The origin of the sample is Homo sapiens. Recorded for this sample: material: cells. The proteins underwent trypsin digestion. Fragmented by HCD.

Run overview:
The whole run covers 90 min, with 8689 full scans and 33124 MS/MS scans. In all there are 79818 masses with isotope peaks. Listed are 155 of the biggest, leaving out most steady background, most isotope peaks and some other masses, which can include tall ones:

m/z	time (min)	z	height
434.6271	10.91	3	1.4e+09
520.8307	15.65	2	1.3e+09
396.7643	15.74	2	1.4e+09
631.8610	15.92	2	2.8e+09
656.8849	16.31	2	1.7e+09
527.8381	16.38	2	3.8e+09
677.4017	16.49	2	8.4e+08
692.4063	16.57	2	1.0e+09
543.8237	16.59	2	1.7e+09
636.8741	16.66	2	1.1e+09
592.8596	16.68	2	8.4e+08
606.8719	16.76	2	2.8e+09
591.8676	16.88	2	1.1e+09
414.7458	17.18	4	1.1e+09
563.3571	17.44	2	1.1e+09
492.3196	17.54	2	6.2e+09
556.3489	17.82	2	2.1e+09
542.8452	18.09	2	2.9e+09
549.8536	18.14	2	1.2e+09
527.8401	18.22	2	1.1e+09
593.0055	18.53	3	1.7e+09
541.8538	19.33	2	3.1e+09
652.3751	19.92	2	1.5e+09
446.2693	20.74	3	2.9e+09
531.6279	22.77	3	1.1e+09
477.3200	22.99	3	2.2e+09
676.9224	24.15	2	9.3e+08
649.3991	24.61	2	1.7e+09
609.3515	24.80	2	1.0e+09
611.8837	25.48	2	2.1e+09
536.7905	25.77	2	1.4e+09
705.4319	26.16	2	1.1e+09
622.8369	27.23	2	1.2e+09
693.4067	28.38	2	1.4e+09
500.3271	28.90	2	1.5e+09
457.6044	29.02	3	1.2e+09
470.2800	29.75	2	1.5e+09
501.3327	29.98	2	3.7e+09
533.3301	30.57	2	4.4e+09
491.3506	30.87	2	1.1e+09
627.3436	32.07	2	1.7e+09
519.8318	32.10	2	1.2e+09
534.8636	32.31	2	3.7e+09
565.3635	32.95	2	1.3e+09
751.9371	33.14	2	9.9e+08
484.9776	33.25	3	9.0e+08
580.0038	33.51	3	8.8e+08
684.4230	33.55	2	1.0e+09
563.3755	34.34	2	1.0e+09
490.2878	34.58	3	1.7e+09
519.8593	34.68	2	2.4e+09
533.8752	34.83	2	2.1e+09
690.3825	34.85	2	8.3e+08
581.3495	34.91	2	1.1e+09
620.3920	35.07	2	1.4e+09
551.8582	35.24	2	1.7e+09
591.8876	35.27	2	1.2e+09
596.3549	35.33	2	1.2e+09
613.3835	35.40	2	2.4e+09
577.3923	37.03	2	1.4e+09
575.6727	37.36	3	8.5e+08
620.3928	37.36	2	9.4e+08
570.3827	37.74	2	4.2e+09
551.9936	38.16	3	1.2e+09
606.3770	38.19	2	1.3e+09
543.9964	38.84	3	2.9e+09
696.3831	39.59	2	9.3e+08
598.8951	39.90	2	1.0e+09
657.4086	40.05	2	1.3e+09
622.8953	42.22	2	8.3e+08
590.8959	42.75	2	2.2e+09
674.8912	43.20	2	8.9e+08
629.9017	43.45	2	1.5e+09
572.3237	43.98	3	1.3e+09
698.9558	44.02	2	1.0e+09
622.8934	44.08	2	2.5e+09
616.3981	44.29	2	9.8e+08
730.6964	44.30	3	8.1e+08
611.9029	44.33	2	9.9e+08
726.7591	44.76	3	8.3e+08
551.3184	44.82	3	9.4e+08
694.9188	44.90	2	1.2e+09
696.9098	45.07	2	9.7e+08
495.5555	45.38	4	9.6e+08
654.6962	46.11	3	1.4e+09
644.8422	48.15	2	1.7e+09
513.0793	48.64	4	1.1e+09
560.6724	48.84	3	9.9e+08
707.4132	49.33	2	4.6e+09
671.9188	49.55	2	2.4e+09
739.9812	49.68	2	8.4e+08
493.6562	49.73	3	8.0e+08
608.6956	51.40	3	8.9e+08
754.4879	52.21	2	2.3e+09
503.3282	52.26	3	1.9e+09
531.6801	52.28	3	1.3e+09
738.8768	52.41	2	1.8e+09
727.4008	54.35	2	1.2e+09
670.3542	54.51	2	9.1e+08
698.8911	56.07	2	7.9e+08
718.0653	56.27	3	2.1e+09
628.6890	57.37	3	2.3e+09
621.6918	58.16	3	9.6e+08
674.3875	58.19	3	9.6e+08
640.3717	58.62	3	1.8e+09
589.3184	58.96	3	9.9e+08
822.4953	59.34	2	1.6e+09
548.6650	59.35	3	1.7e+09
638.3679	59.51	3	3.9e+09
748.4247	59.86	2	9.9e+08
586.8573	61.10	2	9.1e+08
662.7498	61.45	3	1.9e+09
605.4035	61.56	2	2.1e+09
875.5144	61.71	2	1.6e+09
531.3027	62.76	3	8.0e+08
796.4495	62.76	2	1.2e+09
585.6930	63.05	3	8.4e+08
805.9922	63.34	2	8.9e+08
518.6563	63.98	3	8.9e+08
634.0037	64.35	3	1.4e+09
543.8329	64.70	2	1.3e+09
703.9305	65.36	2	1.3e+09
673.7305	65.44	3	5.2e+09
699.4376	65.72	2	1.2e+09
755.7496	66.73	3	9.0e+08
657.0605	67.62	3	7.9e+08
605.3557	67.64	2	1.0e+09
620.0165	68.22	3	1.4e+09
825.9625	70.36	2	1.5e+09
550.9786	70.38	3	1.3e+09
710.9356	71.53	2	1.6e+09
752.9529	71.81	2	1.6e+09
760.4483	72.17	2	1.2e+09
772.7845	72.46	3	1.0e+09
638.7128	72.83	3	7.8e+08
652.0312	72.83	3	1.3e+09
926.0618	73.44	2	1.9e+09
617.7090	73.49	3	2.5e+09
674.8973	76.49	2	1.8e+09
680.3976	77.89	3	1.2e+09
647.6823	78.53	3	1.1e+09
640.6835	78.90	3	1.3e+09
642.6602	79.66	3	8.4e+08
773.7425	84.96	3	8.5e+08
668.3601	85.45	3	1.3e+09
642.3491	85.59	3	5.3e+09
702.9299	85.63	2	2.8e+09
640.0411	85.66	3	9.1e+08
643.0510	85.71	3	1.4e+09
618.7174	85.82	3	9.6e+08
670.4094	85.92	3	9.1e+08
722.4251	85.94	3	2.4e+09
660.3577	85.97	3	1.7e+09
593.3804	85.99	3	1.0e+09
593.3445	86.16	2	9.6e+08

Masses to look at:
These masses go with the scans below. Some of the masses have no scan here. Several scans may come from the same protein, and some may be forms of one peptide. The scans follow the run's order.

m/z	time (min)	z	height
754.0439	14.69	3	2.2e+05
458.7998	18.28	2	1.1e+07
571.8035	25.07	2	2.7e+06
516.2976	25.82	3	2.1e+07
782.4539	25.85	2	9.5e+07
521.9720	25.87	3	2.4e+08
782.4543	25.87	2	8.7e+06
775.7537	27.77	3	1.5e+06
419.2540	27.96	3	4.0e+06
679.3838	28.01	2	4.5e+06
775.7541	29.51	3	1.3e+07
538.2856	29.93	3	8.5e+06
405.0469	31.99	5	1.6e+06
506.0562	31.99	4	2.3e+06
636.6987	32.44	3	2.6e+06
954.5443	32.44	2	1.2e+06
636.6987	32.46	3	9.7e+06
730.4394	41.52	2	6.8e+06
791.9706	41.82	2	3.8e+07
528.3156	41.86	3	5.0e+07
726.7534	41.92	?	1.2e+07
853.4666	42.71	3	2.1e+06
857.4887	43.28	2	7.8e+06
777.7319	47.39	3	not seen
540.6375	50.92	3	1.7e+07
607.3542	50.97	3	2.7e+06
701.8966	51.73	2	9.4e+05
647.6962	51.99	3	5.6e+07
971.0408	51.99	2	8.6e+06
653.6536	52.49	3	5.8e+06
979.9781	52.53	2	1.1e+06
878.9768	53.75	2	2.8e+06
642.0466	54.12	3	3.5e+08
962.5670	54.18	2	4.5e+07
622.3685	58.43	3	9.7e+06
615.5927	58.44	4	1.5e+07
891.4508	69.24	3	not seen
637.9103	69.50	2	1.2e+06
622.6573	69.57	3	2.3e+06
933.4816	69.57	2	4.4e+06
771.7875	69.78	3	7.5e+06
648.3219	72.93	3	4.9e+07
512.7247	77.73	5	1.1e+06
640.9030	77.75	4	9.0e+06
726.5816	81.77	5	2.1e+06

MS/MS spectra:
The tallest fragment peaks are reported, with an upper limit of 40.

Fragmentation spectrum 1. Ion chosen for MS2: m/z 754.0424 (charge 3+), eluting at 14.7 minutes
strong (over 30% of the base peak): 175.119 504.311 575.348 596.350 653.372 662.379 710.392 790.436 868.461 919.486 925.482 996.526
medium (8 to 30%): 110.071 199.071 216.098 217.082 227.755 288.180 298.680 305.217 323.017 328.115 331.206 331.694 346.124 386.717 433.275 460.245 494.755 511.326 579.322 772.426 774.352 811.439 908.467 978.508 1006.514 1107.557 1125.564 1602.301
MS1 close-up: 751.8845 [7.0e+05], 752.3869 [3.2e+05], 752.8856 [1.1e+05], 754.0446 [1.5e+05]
Matches:
  [TMTpro]-QAASQESEEAGGTGGPPAGVR	near certain
Protein: KN motif and ankyrin repeat domain-containing protein 2 (KANK2, Q63ZY3)
Matched peaks: y1 at 175.12; internal ES-H2O at 199.07; internal SQ at 216.10; internal ES at 217.08; y6++ at 298.68; internal ESE-H2O at 328.12; y3 at 331.21; internal ESE at 346.12; b1 at 433.28; b2 at 504.31; b3 at 575.35; y6-NH3 at 579.32; y6 at 596.35; y7 at 653.37; b4 at 662.38; y8 at 710.39; b5-H2O at 772.43; b5 at 790.44; y9 at 811.44; y10 at 868.46; y11-NH3 at 908.47; b6 at 919.49; y11 at 925.48; y12-H2O at 978.51; y12 at 996.53; b7 at 1006.51; y13-H2O at 1107.56; y13 at 1125.56

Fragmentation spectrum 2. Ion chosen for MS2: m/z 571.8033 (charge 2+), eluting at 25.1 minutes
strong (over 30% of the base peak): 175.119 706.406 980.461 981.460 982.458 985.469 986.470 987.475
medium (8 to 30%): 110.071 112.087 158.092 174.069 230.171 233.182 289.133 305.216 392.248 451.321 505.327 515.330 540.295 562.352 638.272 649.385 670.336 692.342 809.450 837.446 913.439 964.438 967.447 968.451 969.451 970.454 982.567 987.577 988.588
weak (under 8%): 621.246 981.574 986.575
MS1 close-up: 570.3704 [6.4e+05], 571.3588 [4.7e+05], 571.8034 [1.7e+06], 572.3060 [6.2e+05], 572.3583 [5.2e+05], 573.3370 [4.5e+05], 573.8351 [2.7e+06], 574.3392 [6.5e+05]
Matches:
  [TMTpro]-SLGSGMMR	near certain
Protein: Phosphatidylinositol-3-phosphatase SAC1 (SACM1L, Q9NTJ5)
Matched peaks: imm(R-NH3) at 112.09; y1-NH3 at 158.09; y1 at 175.12; y2-NH3 at 289.13; tag ion at 305.22; b1 at 392.25; b2 at 505.33; b3 at 562.35; y6-NH3 at 621.25; y6 at 638.27; b4 at 649.39; b5 at 706.41; a6 at 809.45; b6 at 837.45

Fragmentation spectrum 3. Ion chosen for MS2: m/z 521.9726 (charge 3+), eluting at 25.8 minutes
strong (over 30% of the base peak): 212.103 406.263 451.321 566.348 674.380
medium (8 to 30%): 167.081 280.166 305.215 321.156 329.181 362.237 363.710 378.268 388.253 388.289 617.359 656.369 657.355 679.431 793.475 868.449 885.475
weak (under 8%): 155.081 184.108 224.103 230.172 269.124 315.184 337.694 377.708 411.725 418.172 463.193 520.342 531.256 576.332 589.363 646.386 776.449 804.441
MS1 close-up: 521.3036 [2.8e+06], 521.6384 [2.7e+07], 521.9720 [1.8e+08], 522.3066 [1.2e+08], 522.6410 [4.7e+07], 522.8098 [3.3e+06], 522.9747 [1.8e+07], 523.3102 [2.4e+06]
Matches:
  [TMTpro]-TPNGPNIDK[TMTpro]	near certain
Protein: Heat shock protein 105 kDa (HSPH1, Q92598)
Matched peaks: internal GP at 155.08; internal PN-CO at 184.11; internal PN at 212.10; internal PNG at 269.12; tag ion at 305.22; a1 at 378.27; b1 at 406.26; y1 at 451.32; y2 at 566.35; a3 at 589.36; b3 at 617.36; a4 at 646.39; b4-H2O at 656.37; b4-NH3 at 657.36; b4 at 674.38; y3 at 679.43; y4-NH3 at 776.45; y4 at 793.48; b6-NH3 at 868.45; b6 at 885.48

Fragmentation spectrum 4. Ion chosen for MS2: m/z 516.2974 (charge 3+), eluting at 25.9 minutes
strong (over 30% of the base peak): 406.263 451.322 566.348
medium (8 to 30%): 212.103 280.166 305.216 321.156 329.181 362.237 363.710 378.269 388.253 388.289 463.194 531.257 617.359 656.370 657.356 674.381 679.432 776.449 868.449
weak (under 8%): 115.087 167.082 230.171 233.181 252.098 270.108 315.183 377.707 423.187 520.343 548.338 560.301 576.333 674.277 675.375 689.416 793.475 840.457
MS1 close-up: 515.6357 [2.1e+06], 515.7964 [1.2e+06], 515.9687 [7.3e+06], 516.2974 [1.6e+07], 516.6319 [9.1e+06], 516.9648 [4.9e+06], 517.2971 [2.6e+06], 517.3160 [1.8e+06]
Matches:
  [TMTpro]-TPN[Ammonia-loss]GPNIDK[TMTpro]	toss-up
  [TMTpro]-TPNGPN[Ammonia-loss]IDK[TMTpro]	long shot
Protein: Heat shock protein 105 kDa (HSPH1, Q92598), if the peptide is right
Matched peaks, taking the likeliest candidate: internal PN at 212.10; internal PN[Ammonia-loss]G at 252.10; tag ion at 305.22; a1 at 378.27; b1 at 406.26; y1 at 451.32; internal PN[Ammonia-loss]GPN at 463.19; y2-H2O at 548.34; y2 at 566.35; b4 at 657.36; y3 at 679.43; y4-NH3 at 776.45; y4 at 793.48; a6 at 840.46; b6 at 868.45

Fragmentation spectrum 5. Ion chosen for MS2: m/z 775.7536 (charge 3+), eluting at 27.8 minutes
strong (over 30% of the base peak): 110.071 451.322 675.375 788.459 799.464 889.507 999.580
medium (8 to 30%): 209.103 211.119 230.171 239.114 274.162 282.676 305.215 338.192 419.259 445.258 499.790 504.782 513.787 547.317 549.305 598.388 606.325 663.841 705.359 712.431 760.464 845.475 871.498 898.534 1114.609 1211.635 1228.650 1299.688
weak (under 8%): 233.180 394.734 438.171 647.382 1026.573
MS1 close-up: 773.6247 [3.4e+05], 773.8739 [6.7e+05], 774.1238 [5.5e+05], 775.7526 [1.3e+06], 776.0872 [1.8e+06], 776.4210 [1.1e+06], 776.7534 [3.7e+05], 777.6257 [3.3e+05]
Matches:
  [TMTpro]-NQQITHANN[Deamidated]TVSNFK[TMTpro]	near certain
Protein: Heat shock protein 105 kDa (HSPH1, Q92598)
Matched peaks: imm(H) at 110.07; internal HA at 209.10; internal TH-CO at 211.12; internal TH at 239.11; tag ion at 305.22; b1 at 419.26; internal HANN[Deamidated] at 438.17; y1 at 451.32; b6-H2O++ at 504.78; b6++ at 513.79; b2 at 547.32; b7++ at 549.31; y2 at 598.39; b8++ at 606.33; a3 at 647.38; b9++ at 663.84; b3 at 675.38; b10-H2O++ at 705.36; y3 at 712.43; a4 at 760.46; b4 at 788.46; y4 at 799.46; b5-H2O at 871.50; b5 at 889.51; y5 at 898.53; y6 at 999.58; b6 at 1026.57; y7 at 1114.61; y8 at 1228.65; y9 at 1299.69

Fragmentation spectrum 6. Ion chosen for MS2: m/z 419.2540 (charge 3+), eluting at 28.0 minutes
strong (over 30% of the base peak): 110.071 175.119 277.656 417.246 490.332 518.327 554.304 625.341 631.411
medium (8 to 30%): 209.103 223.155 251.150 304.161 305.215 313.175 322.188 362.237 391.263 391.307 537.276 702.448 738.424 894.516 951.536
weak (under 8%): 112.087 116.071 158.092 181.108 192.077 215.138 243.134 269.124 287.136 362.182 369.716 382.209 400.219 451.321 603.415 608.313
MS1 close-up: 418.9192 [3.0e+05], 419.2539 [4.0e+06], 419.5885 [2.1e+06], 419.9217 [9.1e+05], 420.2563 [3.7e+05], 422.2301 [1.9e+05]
Matches:
  [TMTpro]-GGVLAHLER	near certain
Protein: Centromere protein O (CENPO, Q9BU64)
Matched peaks: imm(H) at 110.07; imm(R-NH3) at 112.09; y1-NH3 at 158.09; y1 at 175.12; internal AH-CO at 181.11; internal AH at 209.10; internal LE-CO at 215.14; internal HL-CO at 223.16; internal LE at 243.13; internal HL at 251.15; y4++ at 277.66; y2-NH3 at 287.14; y2 at 304.16; tag ion at 305.22; y5++ at 313.18; internal LAH at 322.19; b1 at 362.24; y6++ at 369.72; a2 at 391.26; y3-NH3 at 400.22; y3 at 417.25; a3 at 490.33; b3 at 518.33; y4-NH3 at 537.28; y4 at 554.30; a4 at 603.42; y5-NH3 at 608.31; y5 at 625.34; b4 at 631.41; b5 at 702.45; y6 at 738.42; y8 at 894.52

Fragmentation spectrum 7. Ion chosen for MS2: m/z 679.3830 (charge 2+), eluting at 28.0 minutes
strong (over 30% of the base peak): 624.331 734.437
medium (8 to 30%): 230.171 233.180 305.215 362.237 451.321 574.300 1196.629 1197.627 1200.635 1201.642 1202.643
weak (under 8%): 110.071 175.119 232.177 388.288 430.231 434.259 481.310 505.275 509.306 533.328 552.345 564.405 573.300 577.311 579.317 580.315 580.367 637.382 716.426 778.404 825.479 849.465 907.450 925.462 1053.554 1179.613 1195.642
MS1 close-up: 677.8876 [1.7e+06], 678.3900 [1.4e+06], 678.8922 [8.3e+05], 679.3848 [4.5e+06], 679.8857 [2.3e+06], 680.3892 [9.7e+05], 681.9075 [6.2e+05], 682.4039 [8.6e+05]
Matches:
  [TMTpro]-GFDPGEK[TMTpro]	near certain
Protein: Activity-dependent neuroprotector homeobox protein 2 (ADNP2, Q6IQ32)
Matched peaks: tag ion at 305.22; b1 at 362.24; y1 at 451.32; a2 at 481.31; b2 at 509.31; y2 at 580.37; b3 at 624.33; y3 at 637.38; y4-H2O at 716.43; y4 at 734.44; b5 at 778.40; y5 at 849.47; b6 at 907.45

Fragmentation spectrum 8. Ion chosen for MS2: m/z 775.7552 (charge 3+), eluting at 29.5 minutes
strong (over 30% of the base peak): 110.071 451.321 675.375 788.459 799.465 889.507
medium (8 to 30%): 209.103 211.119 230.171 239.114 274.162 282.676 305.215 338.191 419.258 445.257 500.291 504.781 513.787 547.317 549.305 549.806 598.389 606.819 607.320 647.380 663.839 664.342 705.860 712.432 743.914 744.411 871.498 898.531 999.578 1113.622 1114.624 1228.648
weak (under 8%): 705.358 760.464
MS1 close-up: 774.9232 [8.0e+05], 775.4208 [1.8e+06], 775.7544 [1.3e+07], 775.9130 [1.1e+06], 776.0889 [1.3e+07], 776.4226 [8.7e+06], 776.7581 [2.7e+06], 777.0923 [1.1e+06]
The same precursor as scan 5, but 2 min later. A modification may sit on another residue here, which would move the fragments between the two sites. The peaks in common include scan 5's b9++, y1, y2, y3, y4, y5, y6 and y8.
Matches:
  [TMTpro]-NQQITHAN[Deamidated]NTVSNFK[TMTpro]	very likely
Protein: Heat shock protein 105 kDa (HSPH1, Q92598)
Matched peaks: imm(H) at 110.07; internal HA at 209.10; internal TH-CO at 211.12; internal TH at 239.11; tag ion at 305.22; b1 at 419.26; y1 at 451.32; y6++ at 500.29; b6-H2O++ at 504.78; b6++ at 513.79; b2 at 547.32; b7++ at 549.31; y2 at 598.39; b8++ at 606.82; b8++ iso1 at 607.32; a3 at 647.38; b9++ at 663.84; b9++ iso1 at 664.34; b3 at 675.38; b10-H2O++ at 705.36; b10-H2O++ iso1 at 705.86; y3 at 712.43; a4 at 760.46; b4 at 788.46; y4 at 799.47; b5-H2O at 871.50; b5 at 889.51; y5 at 898.53; y6 at 999.58; y7 at 1113.62; y7 iso1 at 1114.62; y8 at 1228.65

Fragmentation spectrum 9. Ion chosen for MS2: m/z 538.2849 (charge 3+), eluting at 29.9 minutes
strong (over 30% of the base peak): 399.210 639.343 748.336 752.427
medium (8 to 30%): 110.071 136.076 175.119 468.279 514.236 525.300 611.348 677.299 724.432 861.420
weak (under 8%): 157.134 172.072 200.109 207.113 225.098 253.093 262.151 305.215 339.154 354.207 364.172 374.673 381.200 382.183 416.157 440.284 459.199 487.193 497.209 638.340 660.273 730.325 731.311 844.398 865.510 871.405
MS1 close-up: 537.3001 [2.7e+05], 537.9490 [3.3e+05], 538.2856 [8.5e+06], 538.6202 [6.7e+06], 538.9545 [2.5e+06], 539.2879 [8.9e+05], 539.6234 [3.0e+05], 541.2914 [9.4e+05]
Matches:
  [TMTpro]-YGNIIAYDHSR	near certain
Protein: Receptor-type tyrosine-protein phosphatase mu (PTPRM, P28827) (or a close relative)
Matched peaks: imm(H) at 110.07; imm(Y) at 136.08; internal GN at 172.07; y1 at 175.12; y3++ at 200.11; internal HS at 225.10; internal DH at 253.09; y2 at 262.15; tag ion at 305.22; y5++ at 339.15; y6++ at 374.67; y3-H2O at 381.20; y3-NH3 at 382.18; y3 at 399.21; internal YDH at 416.16; a1 at 440.28; b1 at 468.28; internal AYDH at 487.19; y4-NH3 at 497.21; y4 at 514.24; b2 at 525.30; a3 at 611.35; b3 at 639.34; y5-NH3 at 660.27; y5 at 677.30; a4 at 724.43; y6-H2O at 730.33; y6-NH3 at 731.31; y6 at 748.34; b4 at 752.43; y7-NH3 at 844.40; y7 at 861.42; b5 at 865.51

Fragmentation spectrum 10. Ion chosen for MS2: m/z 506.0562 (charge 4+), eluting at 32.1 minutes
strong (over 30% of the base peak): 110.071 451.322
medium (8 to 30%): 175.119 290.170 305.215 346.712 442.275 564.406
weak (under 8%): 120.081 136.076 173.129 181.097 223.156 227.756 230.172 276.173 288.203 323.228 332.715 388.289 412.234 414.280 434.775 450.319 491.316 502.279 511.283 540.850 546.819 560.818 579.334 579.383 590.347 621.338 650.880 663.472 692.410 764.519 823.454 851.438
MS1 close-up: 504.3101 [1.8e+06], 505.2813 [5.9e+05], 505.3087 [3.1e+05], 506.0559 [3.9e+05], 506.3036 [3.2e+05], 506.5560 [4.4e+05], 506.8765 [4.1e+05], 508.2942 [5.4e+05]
Matches:
  [TMTpro]-HHIMPTVHTVLK[TMTpro]	near certain
Protein: Activity-dependent neuroprotector homeobox protein 2 (ADNP2, Q6IQ32)
Matched peaks: imm(H) at 110.07; b2++ at 290.17; tag ion at 305.22; b3++ at 346.71; b4++ at 412.23; a1 at 414.28; b1 at 442.28; y1 at 451.32; b6-H2O++ at 502.28; b6++ at 511.28; b7++ at 560.82; y2 at 564.41; b2 at 579.33; y3 at 663.47; b3 at 692.41; y4 at 764.52; b4 at 823.45

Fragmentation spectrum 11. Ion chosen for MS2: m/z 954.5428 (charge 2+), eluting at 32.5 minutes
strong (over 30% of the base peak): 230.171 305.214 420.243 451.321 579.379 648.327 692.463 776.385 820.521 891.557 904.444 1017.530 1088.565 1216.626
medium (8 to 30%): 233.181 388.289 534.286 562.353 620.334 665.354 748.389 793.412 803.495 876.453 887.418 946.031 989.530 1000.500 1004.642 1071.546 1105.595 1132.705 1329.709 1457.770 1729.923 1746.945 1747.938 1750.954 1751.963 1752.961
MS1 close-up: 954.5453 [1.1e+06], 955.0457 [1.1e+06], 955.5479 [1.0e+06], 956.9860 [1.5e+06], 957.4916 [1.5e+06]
Matches:
  [TMTpro]-N[Deamidated]NNQQLAQLQK[TMTpro]	near certain
Protein: Nck-associated protein 1 (NCKAP1, Q9Y2A7)
Matched peaks: tag ion at 305.21; b1 at 420.24; y1 at 451.32; b2 at 534.29; y2-NH3 at 562.35; y2 at 579.38; a3 at 620.33; b3 at 648.33; y3 at 692.46; a4 at 748.39; b4 at 776.39; y4-NH3 at 803.50; y4 at 820.52; a5 at 876.45; b5-NH3 at 887.42; y5 at 891.56; b5 at 904.44; parent-NH3++ at 946.03; a6 at 989.53; b6-NH3 at 1000.50; y6 at 1004.64; b6 at 1017.53; b7-NH3 at 1071.55; b7 at 1088.57; y7 at 1132.71; b8 at 1216.63; b9 at 1329.71; b10 at 1457.77

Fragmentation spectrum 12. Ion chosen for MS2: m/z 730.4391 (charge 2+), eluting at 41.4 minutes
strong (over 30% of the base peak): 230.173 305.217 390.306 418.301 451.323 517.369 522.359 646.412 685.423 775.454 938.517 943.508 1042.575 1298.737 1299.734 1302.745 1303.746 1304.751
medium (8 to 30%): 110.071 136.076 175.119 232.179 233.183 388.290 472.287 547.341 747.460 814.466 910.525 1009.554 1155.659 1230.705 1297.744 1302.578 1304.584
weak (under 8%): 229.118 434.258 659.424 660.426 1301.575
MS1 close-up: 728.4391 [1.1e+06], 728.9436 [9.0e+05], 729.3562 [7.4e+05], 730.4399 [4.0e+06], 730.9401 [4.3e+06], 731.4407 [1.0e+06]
Matches:
  [TMTpro]-IVEEYAK[TMTpro]	near certain
Protein: Pre-mRNA-splicing factor SLU7 (SLU7, O95391)
Matched peaks: imm(Y) at 136.08; internal VE at 229.12; tag ion at 305.22; a1 at 390.31; b1 at 418.30; y1 at 451.32; b2 at 517.37; y2 at 522.36; b3 at 646.41; y3 at 685.42; a4 at 747.46; b4 at 775.45; y4 at 814.47; a5 at 910.53; b5 at 938.52; y5 at 943.51; b6 at 1009.55; y6 at 1042.58

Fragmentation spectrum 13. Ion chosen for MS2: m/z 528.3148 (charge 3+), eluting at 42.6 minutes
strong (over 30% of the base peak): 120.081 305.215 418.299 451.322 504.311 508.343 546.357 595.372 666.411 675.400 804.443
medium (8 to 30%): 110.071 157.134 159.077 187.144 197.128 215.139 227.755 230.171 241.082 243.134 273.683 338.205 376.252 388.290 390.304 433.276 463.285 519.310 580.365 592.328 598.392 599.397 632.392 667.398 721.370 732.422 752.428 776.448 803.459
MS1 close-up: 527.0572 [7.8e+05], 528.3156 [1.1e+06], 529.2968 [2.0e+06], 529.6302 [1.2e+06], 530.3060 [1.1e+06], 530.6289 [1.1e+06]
Matches:
  [TMTpro]-LQEELASGK[TMTpro]	near certain
Protein: Pre-mRNA-splicing factor SLU7 (SLU7, O95391)
Matched peaks: internal AS at 159.08; internal EL-CO at 215.14; internal EL at 243.13; tag ion at 305.22; a1 at 390.30; b1 at 418.30; y1 at 451.32; y2 at 508.34; b2 at 546.36; y3 at 595.37; y4 at 666.41; b3 at 675.40; a4 at 776.45; b4 at 804.44

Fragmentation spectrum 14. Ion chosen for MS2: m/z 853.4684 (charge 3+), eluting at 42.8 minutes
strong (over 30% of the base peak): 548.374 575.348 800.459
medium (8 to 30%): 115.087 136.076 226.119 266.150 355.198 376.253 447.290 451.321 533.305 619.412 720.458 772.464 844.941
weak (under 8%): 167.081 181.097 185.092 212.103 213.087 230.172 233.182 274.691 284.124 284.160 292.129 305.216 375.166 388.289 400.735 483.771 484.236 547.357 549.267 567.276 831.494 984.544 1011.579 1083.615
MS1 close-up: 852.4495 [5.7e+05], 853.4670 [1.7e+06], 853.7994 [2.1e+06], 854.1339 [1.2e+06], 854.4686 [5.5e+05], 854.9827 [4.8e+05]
Matches:
  [TMTpro]-AAQPQPSVAETYYQTAPK[TMTpro]	near certain
Protein: Zinc finger RNA-binding protein (ZFR, Q96KR1)
Matched peaks: imm(Y) at 136.08; internal PS-H2O at 167.08; internal PS at 185.09; internal QP at 226.12; internal PSV-H2O at 266.15; y2++ at 274.69; internal PSV at 284.16; internal YQ at 292.13; tag ion at 305.22; internal PSVA at 355.20; b1 at 376.25; b2 at 447.29; y1 at 451.32; a3 at 547.36; y2 at 548.37; b3 at 575.35; y3 at 619.41; y4 at 720.46; a5 at 772.46; b5 at 800.46; y5-NH3 at 831.49; b7 at 984.54; y6 at 1011.58; b8 at 1083.62

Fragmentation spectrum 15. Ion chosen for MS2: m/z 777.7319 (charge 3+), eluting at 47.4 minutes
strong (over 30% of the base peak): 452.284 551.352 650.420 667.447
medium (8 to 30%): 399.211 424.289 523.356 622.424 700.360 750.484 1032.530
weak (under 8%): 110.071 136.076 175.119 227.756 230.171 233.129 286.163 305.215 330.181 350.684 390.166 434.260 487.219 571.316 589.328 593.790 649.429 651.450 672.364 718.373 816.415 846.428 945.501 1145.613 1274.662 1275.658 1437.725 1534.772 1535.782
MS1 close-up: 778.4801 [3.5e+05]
Matches:
  [TMTpro]-EHEPPYEISVQEEITAR	near certain
Protein: 4'-phosphopantetheine phosphatase (PANK4, Q9NVE7)
Matched peaks: imm(H) at 110.07; imm(Y) at 136.08; y1 at 175.12; b2++ at 286.16; tag ion at 305.22; y3-NH3 at 330.18; b3++ at 350.68; internal PYE at 390.17; b4++ at 399.21; b1 at 434.26; internal EPPY at 487.22; b2 at 571.32; y5 at 589.33; b7++ at 593.79; a3 at 672.36; b3 at 700.36; y6 at 718.37; y14++ at 816.42; y7 at 846.43; y8 at 945.50; y9 at 1032.53; y10 at 1145.61; y11 at 1274.66; y11 iso1 at 1275.66; y12 at 1437.73; y13 at 1534.77; y13 iso1 at 1535.78

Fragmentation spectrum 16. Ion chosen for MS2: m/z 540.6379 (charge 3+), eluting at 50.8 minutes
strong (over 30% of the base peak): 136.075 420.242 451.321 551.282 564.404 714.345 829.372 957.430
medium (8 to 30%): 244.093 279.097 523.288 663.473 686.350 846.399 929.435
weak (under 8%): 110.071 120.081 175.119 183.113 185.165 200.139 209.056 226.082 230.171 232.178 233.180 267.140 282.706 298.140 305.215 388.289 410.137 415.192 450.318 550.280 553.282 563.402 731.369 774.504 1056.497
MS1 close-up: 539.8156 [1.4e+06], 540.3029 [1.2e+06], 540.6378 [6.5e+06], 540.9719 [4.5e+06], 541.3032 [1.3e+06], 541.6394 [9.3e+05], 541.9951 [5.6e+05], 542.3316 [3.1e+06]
Matches:
  [TMTpro]-DMYDQVLK[TMTpro]	near certain
Protein: Acetyl-CoA carboxylase 1 (ACACA, Q13085) (or a close relative)
Matched peaks: imm(Y) at 136.08; internal DQ at 244.09; internal YD at 279.10; y2++ at 282.71; tag ion at 305.22; internal MYD at 410.14; b1 at 420.24; y1 at 451.32; a2 at 523.29; b2 at 551.28; y2 at 564.40; y3 at 663.47; a3 at 686.35; b3 at 714.35; y4-NH3 at 774.50; b4 at 829.37; a5 at 929.44; b5 at 957.43; b6 at 1056.50

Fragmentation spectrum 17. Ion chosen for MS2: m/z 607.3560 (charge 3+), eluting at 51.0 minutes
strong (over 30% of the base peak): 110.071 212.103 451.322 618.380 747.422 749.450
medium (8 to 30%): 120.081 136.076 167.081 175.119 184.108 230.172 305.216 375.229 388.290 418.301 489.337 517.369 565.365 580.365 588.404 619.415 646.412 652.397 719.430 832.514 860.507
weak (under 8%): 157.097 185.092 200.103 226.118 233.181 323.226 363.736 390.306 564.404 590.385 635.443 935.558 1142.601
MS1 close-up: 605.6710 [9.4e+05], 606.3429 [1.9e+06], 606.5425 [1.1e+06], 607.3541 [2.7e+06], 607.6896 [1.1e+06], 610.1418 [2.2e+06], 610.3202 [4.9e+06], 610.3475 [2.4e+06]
Matches:
  [TMTpro]-LAEEIPNPSNK[TMTpro]	very likely
Protein: Importin-13 (IPO13, O94829)
Matched peaks: internal PS-CO at 157.10; internal PS-H2O at 167.08; internal PN-CO at 184.11; internal PS at 185.09; internal PN at 212.10; tag ion at 305.22; y4++ at 375.23; a1 at 390.31; b1 at 418.30; y1 at 451.32; b2 at 489.34; y2 at 565.37; a3 at 590.39; b3 at 618.38; y3 at 652.40; a4 at 719.43; b4 at 747.42; y4 at 749.45; a5 at 832.51; b5 at 860.51

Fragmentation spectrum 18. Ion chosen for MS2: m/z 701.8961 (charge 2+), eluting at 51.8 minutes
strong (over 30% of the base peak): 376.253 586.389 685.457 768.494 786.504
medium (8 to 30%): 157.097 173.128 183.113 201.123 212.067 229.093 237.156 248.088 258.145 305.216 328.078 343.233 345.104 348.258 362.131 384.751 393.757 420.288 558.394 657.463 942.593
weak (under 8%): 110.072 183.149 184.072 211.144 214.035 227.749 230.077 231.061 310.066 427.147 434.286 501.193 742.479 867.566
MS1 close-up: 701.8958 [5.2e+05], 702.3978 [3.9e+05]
Matches:
  [TMTpro]-APIVTVGVNND	near certain
Protein: Condensin complex subunit 3 (NCAPG, Q9BPX3)
Matched peaks: internal VG at 157.10; internal VT-CO at 173.13; internal VT-H2O at 183.11; internal PI-CO at 183.15; internal VT at 201.12; internal PI at 211.14; internal NN at 229.09; y2-H2O at 230.08; y2-NH3 at 231.06; y2 at 248.09; internal TVG at 258.15; tag ion at 305.22; y3-NH3 at 345.10; a1 at 348.26; y3 at 362.13; b1 at 376.25; y5-NH3 at 501.19; a3 at 558.39; b3 at 586.39; a4 at 657.46; b4 at 685.46; b5-H2O at 768.49; b5 at 786.50; b6-H2O at 867.57; b7 at 942.59

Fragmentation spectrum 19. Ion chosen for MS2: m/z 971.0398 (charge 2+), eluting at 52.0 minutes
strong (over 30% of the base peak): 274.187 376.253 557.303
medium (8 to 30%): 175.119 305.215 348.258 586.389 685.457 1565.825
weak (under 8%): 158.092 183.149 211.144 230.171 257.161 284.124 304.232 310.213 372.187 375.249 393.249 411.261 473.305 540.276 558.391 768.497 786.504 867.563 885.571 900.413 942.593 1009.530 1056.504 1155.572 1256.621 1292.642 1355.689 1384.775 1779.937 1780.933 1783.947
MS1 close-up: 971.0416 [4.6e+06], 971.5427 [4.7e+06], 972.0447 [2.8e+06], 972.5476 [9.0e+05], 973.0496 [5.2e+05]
Relative to scan 18, the neutral mass is about 538.29 Da heavier. Recurring here: scan 18's b1, b3, b4, b5 and b7. Shifted by that mass: scan 18's y3 to 900.41 (y8 here).
Matches:
  [TMTpro]-APIVTVGVNNDPADVR	near certain
Protein: Condensin complex subunit 3 (NCAPG, Q9BPX3)
Matched peaks: y1-NH3 at 158.09; y1 at 175.12; internal PI-CO at 183.15; internal PI at 211.14; y2-NH3 at 257.16; y2 at 274.19; internal DPA at 284.12; tag ion at 305.22; internal PIV at 310.21; a1 at 348.26; y3-NH3 at 372.19; b1 at 376.25; internal PIVT at 411.26; b2 at 473.31; y5-NH3 at 540.28; y5 at 557.30; a3 at 558.39; b3 at 586.39; b4 at 685.46; b5-H2O at 768.50; b5 at 786.50; b6-H2O at 867.56; b6 at 885.57; y8 at 900.41; b7 at 942.59; y10 at 1056.50; y11 at 1155.57; y12 at 1256.62; y13 at 1355.69; b11 at 1384.78; y15 at 1565.83

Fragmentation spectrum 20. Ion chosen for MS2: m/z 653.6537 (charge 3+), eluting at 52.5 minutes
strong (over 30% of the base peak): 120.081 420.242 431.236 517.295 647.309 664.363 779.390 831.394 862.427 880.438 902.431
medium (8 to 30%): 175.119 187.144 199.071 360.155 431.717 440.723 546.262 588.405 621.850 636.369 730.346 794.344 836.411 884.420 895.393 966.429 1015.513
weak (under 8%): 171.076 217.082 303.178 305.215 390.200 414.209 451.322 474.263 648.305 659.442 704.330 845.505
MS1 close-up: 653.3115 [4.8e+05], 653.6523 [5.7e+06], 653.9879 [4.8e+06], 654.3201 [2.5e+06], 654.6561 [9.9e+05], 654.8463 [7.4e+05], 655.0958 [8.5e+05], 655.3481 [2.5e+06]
Matches:
  [TMTpro]-DPFDTLATM[Oxidation]TDQQR	near certain
Protein: Zinc finger RNA-binding protein (ZFR, Q96KR1)
Matched peaks: imm(F) at 120.08; y1 at 175.12; internal DT-H2O at 199.07; internal DT at 217.08; y2 at 303.18; tag ion at 305.22; internal PFD at 360.16; y3-NH3 at 414.21; b1 at 420.24; y3 at 431.24; b2 at 517.30; y4 at 546.26; a3 at 636.37; y5 at 647.31; y11++ at 648.31; b3 at 664.36; y6-CH4SO at 730.35; b4 at 779.39; y6 at 794.34; y7-CH4SO at 831.39; b5-H2O at 862.43; b5 at 880.44; y7 at 895.39; y8-CH4SO at 902.43; y8 at 966.43; y9-CH4SO at 1015.51

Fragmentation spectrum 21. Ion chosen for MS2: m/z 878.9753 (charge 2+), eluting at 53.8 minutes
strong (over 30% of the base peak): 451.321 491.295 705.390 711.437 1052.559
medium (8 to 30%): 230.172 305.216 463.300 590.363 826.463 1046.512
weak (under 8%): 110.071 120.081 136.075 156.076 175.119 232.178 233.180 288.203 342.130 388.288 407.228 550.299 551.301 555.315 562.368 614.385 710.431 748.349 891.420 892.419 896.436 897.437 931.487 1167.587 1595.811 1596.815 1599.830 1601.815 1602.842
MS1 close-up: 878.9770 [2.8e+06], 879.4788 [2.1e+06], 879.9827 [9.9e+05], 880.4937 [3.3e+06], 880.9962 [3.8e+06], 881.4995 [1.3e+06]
Matches:
  [TMTpro]-WVDPEDPYK[TMTpro]	near certain
Protein: Acetyl-CoA carboxylase 1 (ACACA, Q13085)
Matched peaks: imm(Y) at 136.08; tag ion at 305.22; internal DPE at 342.13; y1 at 451.32; a1 at 463.30; b1 at 491.30; a2 at 562.37; b2 at 590.36; y2 at 614.39; b3 at 705.39; y3 at 711.44; y4 at 826.46; b5 at 931.49; b6 at 1046.51; y6 at 1052.56; y7 at 1167.59

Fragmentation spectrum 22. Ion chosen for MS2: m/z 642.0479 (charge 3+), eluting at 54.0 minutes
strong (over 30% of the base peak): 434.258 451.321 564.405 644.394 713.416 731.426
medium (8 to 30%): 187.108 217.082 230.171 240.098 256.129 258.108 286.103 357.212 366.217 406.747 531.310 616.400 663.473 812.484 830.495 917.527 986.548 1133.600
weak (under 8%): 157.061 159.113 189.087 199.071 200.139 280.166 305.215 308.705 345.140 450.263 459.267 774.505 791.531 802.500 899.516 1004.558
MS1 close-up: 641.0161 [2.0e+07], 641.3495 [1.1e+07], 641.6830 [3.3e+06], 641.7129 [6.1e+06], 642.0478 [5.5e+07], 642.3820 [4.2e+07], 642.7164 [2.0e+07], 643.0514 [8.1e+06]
Matches:
  [TMTpro]-EPISVSSEQVLK[TMTpro]	near certain
Protein: Carbonic anhydrase 2 (CA2, P00918)
Matched peaks: internal SV-CO at 159.11; internal SV at 187.11; internal SE-CO at 189.09; internal SE-H2O at 199.07; internal SE at 217.08; internal EQ-H2O at 240.10; internal EQ at 258.11; tag ion at 305.22; internal SEQ at 345.14; b1 at 434.26; y1 at 451.32; b2 at 531.31; y2 at 564.41; a3 at 616.40; b3 at 644.39; y3 at 663.47; b4-H2O at 713.42; b4 at 731.43; y4-NH3 at 774.51; y4 at 791.53; a5 at 802.50; b5-H2O at 812.48; b5 at 830.50; b6-H2O at 899.52; b6 at 917.53; b7-H2O at 986.55; b7 at 1004.56; b8 at 1133.60

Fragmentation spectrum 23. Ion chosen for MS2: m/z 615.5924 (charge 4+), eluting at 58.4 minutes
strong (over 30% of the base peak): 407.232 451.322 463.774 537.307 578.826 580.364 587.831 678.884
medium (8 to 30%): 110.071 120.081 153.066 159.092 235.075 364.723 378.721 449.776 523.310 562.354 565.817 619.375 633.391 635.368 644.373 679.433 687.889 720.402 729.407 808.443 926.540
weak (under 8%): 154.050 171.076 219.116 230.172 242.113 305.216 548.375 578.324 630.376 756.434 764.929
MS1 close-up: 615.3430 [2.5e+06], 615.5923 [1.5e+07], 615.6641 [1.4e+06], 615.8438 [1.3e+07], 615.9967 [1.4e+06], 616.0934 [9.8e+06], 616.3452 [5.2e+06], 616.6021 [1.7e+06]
Matches:
  [TMTpro]-VNTHGIFTISTASM[Oxidation]VEK[TMTpro]	near certain
Protein: Heat shock protein 105 kDa (HSPH1, Q92598)
Matched peaks: imm(H) at 110.07; imm(F) at 120.08; internal SM[Oxidation] at 235.08; tag ion at 305.22; b4++ at 378.72; b5++ at 407.23; y1 at 451.32; b6++ at 463.77; b7++ at 537.31; y2-H2O at 562.35; b8-H2O++ at 578.83; y2 at 580.36; b8++ at 587.83; b3 at 619.38; b9-H2O++ at 635.37; b9++ at 644.37; b10-H2O++ at 678.88; y3 at 679.43; b10++ at 687.89; b11-H2O++ at 729.41; b4 at 756.43; b12-H2O++ at 764.93; b6 at 926.54

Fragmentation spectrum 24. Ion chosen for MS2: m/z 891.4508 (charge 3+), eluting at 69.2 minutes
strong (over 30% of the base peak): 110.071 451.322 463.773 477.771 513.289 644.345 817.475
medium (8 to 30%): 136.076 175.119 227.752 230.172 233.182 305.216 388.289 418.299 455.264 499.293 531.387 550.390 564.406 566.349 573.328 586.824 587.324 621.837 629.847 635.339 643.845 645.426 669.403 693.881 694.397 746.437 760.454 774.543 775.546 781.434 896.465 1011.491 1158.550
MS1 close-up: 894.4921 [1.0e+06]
Matches:
  [TMTpro]-ILNN[Deamidated]GHAFNVEFDDSQDK[TMTpro]	near certain
Protein: Carbonic anhydrase 2 (CA2, P00918)
Matched peaks: imm(H) at 110.07; tag ion at 305.22; b1 at 418.30; y1 at 451.32; b6++ at 477.77; b7++ at 513.29; b2 at 531.39; y2 at 566.35; b8++ at 586.82; b9-NH3++ at 635.34; b9++ at 643.85; b3 at 645.43; b4 at 760.45; y4 at 781.43; b5 at 817.48; y5 at 896.47; y6 at 1011.49

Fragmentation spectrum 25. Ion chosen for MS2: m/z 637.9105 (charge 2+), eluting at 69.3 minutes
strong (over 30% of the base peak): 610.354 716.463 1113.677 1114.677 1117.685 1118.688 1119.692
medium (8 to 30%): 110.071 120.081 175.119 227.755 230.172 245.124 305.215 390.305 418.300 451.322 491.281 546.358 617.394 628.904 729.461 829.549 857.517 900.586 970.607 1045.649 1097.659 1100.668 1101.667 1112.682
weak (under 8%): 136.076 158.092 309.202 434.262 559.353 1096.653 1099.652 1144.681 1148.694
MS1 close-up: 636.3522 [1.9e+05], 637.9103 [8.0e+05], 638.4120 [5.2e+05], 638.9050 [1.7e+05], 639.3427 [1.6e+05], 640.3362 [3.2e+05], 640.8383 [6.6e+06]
Matches:
  [TMTpro]-IQAVLALSR	near certain
Protein: Condensin complex subunit 3 (NCAPG, Q9BPX3)
Matched peaks: y1-NH3 at 158.09; y1 at 175.12; y2-NH3 at 245.12; tag ion at 305.22; a1 at 390.31; b1 at 418.30; b2 at 546.36; y5 at 559.35; b3 at 617.39; parent-H2O++ at 628.90; b4 at 716.46; y7 at 729.46; b5 at 829.55; y8 at 857.52; b6 at 900.59

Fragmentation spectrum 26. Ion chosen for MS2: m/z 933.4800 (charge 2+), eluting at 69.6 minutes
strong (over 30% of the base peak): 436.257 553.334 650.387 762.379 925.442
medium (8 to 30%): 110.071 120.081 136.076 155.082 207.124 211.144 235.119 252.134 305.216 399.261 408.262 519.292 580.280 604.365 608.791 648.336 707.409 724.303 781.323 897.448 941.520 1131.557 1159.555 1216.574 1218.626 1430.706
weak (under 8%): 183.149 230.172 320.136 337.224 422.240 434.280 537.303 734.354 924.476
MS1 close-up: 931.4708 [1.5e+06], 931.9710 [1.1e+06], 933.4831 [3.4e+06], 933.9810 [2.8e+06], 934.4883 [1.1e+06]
Matches:
  [TMTpro]-MPDGGYPHGPPGPLGL	near certain
Protein: Zinc finger RNA-binding protein (ZFR, Q96KR1)
Matched peaks: imm(H) at 110.07; imm(Y) at 136.08; internal GP at 155.08; internal PL-CO at 183.15; internal PH-CO at 207.12; internal PL at 211.14; internal PH at 235.12; internal GPP at 252.13; tag ion at 305.22; y4 at 399.26; a1 at 408.26; internal PGPLG at 422.24; b1 at 436.26; internal PPGPLG at 519.29; y6 at 553.33; b8++ at 580.28; b9++ at 608.79; b3 at 648.34; y7 at 650.39; y8 at 707.41; b12++ at 734.35; b5 at 762.38; a6 at 897.45; parent-H2O++ at 924.48; b6 at 925.44; y10 at 941.52; a8 at 1131.56; b8 at 1159.56; b9 at 1216.57; y13 at 1218.63; y15 at 1430.71

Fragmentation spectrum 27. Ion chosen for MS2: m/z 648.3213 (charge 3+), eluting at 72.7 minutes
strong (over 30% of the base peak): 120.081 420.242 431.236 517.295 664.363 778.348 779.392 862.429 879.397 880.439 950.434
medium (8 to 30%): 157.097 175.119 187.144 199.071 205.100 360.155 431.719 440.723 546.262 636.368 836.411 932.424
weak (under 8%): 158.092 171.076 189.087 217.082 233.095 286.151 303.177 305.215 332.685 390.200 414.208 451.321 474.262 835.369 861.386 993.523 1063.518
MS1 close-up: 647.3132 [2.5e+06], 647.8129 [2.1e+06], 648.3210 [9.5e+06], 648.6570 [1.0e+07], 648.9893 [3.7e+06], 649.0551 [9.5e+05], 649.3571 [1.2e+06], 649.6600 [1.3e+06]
Relative to scan 20, the neutral mass is about 16.00 Da lighter. Shared peaks include that scan's b2, b3, b4, b5, y1, y2, y3 and y4. Shifted by that mass: scan 20's y6 to 778.35, y7 to 879.40, y8 to 950.43.
Matches:
  [TMTpro]-DPFDTLATMTDQQR	near certain
Protein: Zinc finger RNA-binding protein (ZFR, Q96KR1)
Matched peaks: imm(F) at 120.08; y1-NH3 at 158.09; y1 at 175.12; internal DT-CO at 189.09; internal DT-H2O at 199.07; internal TM-CO at 205.10; internal DT at 217.08; internal TM at 233.10; y2-NH3 at 286.15; y2 at 303.18; tag ion at 305.22; internal PFD at 360.16; y3-NH3 at 414.21; b1 at 420.24; y3 at 431.24; b2 at 517.30; y4 at 546.26; a3 at 636.37; b3 at 664.36; y6 at 778.35; b4 at 779.39; y7-H2O at 861.39; b5-H2O at 862.43; y7 at 879.40; b5 at 880.44; y8-H2O at 932.42; y8 at 950.43; b6 at 993.52; y9 at 1063.52

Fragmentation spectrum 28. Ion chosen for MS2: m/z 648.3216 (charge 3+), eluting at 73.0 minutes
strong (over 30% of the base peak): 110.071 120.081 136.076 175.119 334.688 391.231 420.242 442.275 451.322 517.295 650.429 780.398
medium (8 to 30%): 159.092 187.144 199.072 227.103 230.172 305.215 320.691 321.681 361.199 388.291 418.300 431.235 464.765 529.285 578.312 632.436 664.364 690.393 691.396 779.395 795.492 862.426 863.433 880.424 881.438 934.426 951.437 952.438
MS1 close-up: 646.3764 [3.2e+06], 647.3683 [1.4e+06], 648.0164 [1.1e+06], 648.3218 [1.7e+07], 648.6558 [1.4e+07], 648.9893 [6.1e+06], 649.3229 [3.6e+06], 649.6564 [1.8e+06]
Same precursor as scan 27 and at about the same time. Recurring here: scan 27's b1, b2, b3, b4, y1 and y3.
Matches:
  [TMTpro]-DPFDTLATMTDQQR	near certain
Protein: Zinc finger RNA-binding protein (ZFR, Q96KR1)
Matched peaks: imm(F) at 120.08; y1 at 175.12; tag ion at 305.22; b1 at 420.24; y3 at 431.24; b2 at 517.30; b3 at 664.36; b4 at 779.40; b5-H2O at 862.43

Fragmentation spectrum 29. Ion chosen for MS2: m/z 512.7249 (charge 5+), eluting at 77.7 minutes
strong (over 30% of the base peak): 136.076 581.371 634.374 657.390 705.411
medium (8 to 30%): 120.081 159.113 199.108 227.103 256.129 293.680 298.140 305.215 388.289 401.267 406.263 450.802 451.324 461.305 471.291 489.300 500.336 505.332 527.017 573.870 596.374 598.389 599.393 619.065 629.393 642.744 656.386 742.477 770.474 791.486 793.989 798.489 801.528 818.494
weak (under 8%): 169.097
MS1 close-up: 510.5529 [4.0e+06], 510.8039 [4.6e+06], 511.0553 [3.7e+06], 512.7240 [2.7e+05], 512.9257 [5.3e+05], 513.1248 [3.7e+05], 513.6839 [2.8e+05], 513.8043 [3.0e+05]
Matches:
  [TMTpro]-TVEALYK[TMTpro]FVVPK[TMTpro]PR	near certain
Protein: Solute carrier family 25 member 3 (SLC25A3, Q00325)
Matched peaks: imm(F) at 120.08; imm(Y) at 136.08; tag ion at 305.22; y4++ at 401.27; b1 at 406.26; y5++ at 450.80; y6++ at 500.34; b2 at 505.33; y8+++ at 527.02; y7++ at 573.87; y9+++ at 581.37; internal YK[TMTpro] at 596.37; y10+++ at 619.07; b3 at 634.37; y11+++ at 642.74; b4 at 705.41; y4 at 801.53; b5 at 818.49

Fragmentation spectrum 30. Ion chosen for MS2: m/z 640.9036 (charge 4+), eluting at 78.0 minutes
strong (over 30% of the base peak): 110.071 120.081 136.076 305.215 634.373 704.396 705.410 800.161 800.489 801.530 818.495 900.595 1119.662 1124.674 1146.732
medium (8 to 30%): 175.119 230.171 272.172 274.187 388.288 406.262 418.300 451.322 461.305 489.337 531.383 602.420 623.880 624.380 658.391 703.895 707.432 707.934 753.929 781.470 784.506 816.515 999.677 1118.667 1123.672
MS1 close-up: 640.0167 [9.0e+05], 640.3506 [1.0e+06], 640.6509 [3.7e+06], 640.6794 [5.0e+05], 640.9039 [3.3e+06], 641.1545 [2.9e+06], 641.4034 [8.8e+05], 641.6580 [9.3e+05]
Matches:
  [TMTpro]-TVEALYK[TMTpro]FVVPK[TMTpro]PR selected as M+1	near certain
Protein: Solute carrier family 25 member 3 (SLC25A3, Q00325)
Matched peaks: imm(F) at 120.08; imm(Y) at 136.08; y1 at 175.12; y2 at 272.17; tag ion at 305.22; b1 at 406.26; b3 at 634.37; b4 at 705.41; b7++ at 707.43; b7++ iso1 at 707.93; y4-NH3 at 784.51; b5-H2O at 800.49; y4 at 801.53; b5 at 818.50; y5 at 900.60; y7 at 1146.73

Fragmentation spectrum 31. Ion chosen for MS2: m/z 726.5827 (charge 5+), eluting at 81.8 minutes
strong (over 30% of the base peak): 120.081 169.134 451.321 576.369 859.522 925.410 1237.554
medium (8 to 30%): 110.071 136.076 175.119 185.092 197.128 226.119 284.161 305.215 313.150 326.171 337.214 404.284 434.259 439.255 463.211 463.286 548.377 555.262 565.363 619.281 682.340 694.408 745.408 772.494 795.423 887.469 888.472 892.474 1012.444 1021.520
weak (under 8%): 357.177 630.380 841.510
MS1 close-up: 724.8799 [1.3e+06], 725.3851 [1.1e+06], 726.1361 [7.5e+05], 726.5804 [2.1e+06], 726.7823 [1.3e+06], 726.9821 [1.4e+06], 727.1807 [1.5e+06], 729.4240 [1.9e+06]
Matches:
  [TMTpro]-SALPVSPSISSAPVPVEIENLPQSPGTDQHDR	very likely
Protein: Band 4.1-like protein 5 (EPB41L5, Q9HCM4)
Matched peaks: imm(H) at 110.07; internal PV-CO at 169.13; y1 at 175.12; internal SP at 185.09; internal PV at 197.13; internal PQ at 226.12; internal PVS at 284.16; tag ion at 305.22; internal PQS at 313.15; internal PVE at 326.17; internal IEN at 357.18; internal PVEI at 439.26; y8++ at 463.21; b2 at 463.29; a3 at 548.38; y4 at 555.26; b3 at 576.37; y11++ at 619.28; internal PVEIEN at 682.34; b5 at 772.49; b6-H2O at 841.51; b6 at 859.52; y8 at 925.41; y9 at 1012.44; y11 at 1237.55

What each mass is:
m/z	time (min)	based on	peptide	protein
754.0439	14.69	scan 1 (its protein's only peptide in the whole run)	[TMTpro]-QAASQESEEAGGTGGPPAGVR	KANK2 (rests on one peptide)
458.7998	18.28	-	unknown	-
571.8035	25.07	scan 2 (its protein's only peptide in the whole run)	[TMTpro]-SLGSGMMR	SACM1L (rests on one peptide)
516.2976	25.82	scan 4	[TMTpro]-TPN[Ammonia-loss]GPNIDK[TMTpro] (only a guess)	HSPH1, if the peptide is right
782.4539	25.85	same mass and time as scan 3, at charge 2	[TMTpro]-TPNGPNIDK[TMTpro]	HSPH1
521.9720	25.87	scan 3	[TMTpro]-TPNGPNIDK[TMTpro]	HSPH1
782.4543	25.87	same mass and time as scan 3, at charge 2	[TMTpro]-TPNGPNIDK[TMTpro]	HSPH1
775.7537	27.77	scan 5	[TMTpro]-NQQITHANN[Deamidated]TVSNFK[TMTpro]	HSPH1
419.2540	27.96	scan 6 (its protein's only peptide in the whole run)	[TMTpro]-GGVLAHLER	CENPO (rests on one peptide)
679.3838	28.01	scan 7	[TMTpro]-GFDPGEK[TMTpro]	ADNP2
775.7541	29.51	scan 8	[TMTpro]-NQQITHAN[Deamidated]NTVSNFK[TMTpro]	HSPH1
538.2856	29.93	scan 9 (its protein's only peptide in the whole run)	[TMTpro]-YGNIIAYDHSR	PTPRM (or a close relative) (rests on one peptide)
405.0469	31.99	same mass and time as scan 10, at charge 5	[TMTpro]-HHIMPTVHTVLK[TMTpro]	ADNP2
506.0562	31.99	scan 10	[TMTpro]-HHIMPTVHTVLK[TMTpro]	ADNP2
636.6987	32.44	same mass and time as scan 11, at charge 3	[TMTpro]-N[Deamidated]NNQQLAQLQK[TMTpro]	NCKAP1
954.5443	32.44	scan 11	[TMTpro]-N[Deamidated]NNQQLAQLQK[TMTpro]	NCKAP1
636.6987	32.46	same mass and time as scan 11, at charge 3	[TMTpro]-N[Deamidated]NNQQLAQLQK[TMTpro]	NCKAP1
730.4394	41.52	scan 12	[TMTpro]-IVEEYAK[TMTpro]	SLU7
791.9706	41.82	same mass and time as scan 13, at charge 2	[TMTpro]-LQEELASGK[TMTpro]	SLU7
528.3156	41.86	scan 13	[TMTpro]-LQEELASGK[TMTpro]	SLU7
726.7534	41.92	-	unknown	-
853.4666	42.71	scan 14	[TMTpro]-AAQPQPSVAETYYQTAPK[TMTpro]	ZFR
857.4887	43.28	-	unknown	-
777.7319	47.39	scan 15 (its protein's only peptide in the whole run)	[TMTpro]-EHEPPYEISVQEEITAR	PANK4 (rests on one peptide)
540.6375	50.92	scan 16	[TMTpro]-DMYDQVLK[TMTpro]	ACACA (or a close relative)
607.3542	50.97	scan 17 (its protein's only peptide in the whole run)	[TMTpro]-LAEEIPNPSNK[TMTpro]	IPO13 (rests on one peptide)
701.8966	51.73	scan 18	[TMTpro]-APIVTVGVNND	NCAPG
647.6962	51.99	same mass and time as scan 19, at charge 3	[TMTpro]-APIVTVGVNNDPADVR	NCAPG
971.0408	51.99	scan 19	[TMTpro]-APIVTVGVNNDPADVR	NCAPG
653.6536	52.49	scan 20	[TMTpro]-DPFDTLATM[Oxidation]TDQQR	ZFR
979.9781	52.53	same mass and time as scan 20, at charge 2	[TMTpro]-DPFDTLATM[Oxidation]TDQQR	ZFR
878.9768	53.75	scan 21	[TMTpro]-WVDPEDPYK[TMTpro]	ACACA
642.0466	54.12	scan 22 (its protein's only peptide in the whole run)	[TMTpro]-EPISVSSEQVLK[TMTpro]	CA2 (rests on one peptide)
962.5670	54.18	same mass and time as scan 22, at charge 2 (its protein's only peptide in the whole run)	[TMTpro]-EPISVSSEQVLK[TMTpro]	CA2 (rests on one peptide)
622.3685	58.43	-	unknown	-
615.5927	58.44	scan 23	[TMTpro]-VNTHGIFTISTASM[Oxidation]VEK[TMTpro]	HSPH1
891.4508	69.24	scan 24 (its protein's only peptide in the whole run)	[TMTpro]-ILNN[Deamidated]GHAFNVEFDDSQDK[TMTpro]	CA2 (rests on one peptide)
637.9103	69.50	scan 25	[TMTpro]-IQAVLALSR	NCAPG
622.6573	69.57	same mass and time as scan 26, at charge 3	[TMTpro]-MPDGGYPHGPPGPLGL	ZFR
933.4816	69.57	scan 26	[TMTpro]-MPDGGYPHGPPGPLGL	ZFR
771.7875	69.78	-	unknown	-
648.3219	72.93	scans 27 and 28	[TMTpro]-DPFDTLATMTDQQR	ZFR
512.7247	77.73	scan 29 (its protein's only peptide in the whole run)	[TMTpro]-TVEALYK[TMTpro]FVVPK[TMTpro]PR	SLC25A3 (rests on one peptide)
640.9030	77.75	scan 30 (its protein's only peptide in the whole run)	[TMTpro]-TVEALYK[TMTpro]FVVPK[TMTpro]PR selected as M+1	SLC25A3 (rests on one peptide)
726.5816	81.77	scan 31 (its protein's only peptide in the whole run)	[TMTpro]-SALPVSPSISSAPVPVEIENLPQSPGTDQHDR	EPB41L5 (rests on one peptide)

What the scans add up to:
- Scans 3, 5, 8 and 23: 3 peptides of Heat shock protein 105 kDa (HSPH1, Q92598). These scans cover residues 54-68, 484-500 and 815-823 of its 858 residues. Scan 4 may belong here too.
- Scans 7 and 10: 2 peptides of Activity-dependent neuroprotector homeobox protein 2 (ADNP2, Q6IQ32). These scans cover residues 40-46 and 898-909 of its 1131 residues.
- Scans 12 and 13: 2 peptides of Pre-mRNA-splicing factor SLU7 (SLU7, O95391). These scans cover residues 181-187 and 200-208 of its 586 residues.
- Scans 14, 20, 26, 27 and 28: 3 peptides of Zinc finger RNA-binding protein (ZFR, Q96KR1). These scans cover residues 174-191, 684-699 and 994-1007 of its 1074 residues.
- Scans 16 and 21: 2 peptides of Acetyl-CoA carboxylase 1 (ACACA, Q13085). These scans cover residues 1738-1746 and 2055-2062 of its 2346 residues. 1 of the peptides could also come from a close relative.
- Scans 18, 19 and 25: 3 peptides of Condensin complex subunit 3 (NCAPG, Q9BPX3). These scans cover residues 160-168 and 471-486 of its 1015 residues.
- Scans 22 and 24: 2 peptides of Carbonic anhydrase 2 (CA2, P00918). These scans cover residues 59-76 and 213-224 of its 260 residues.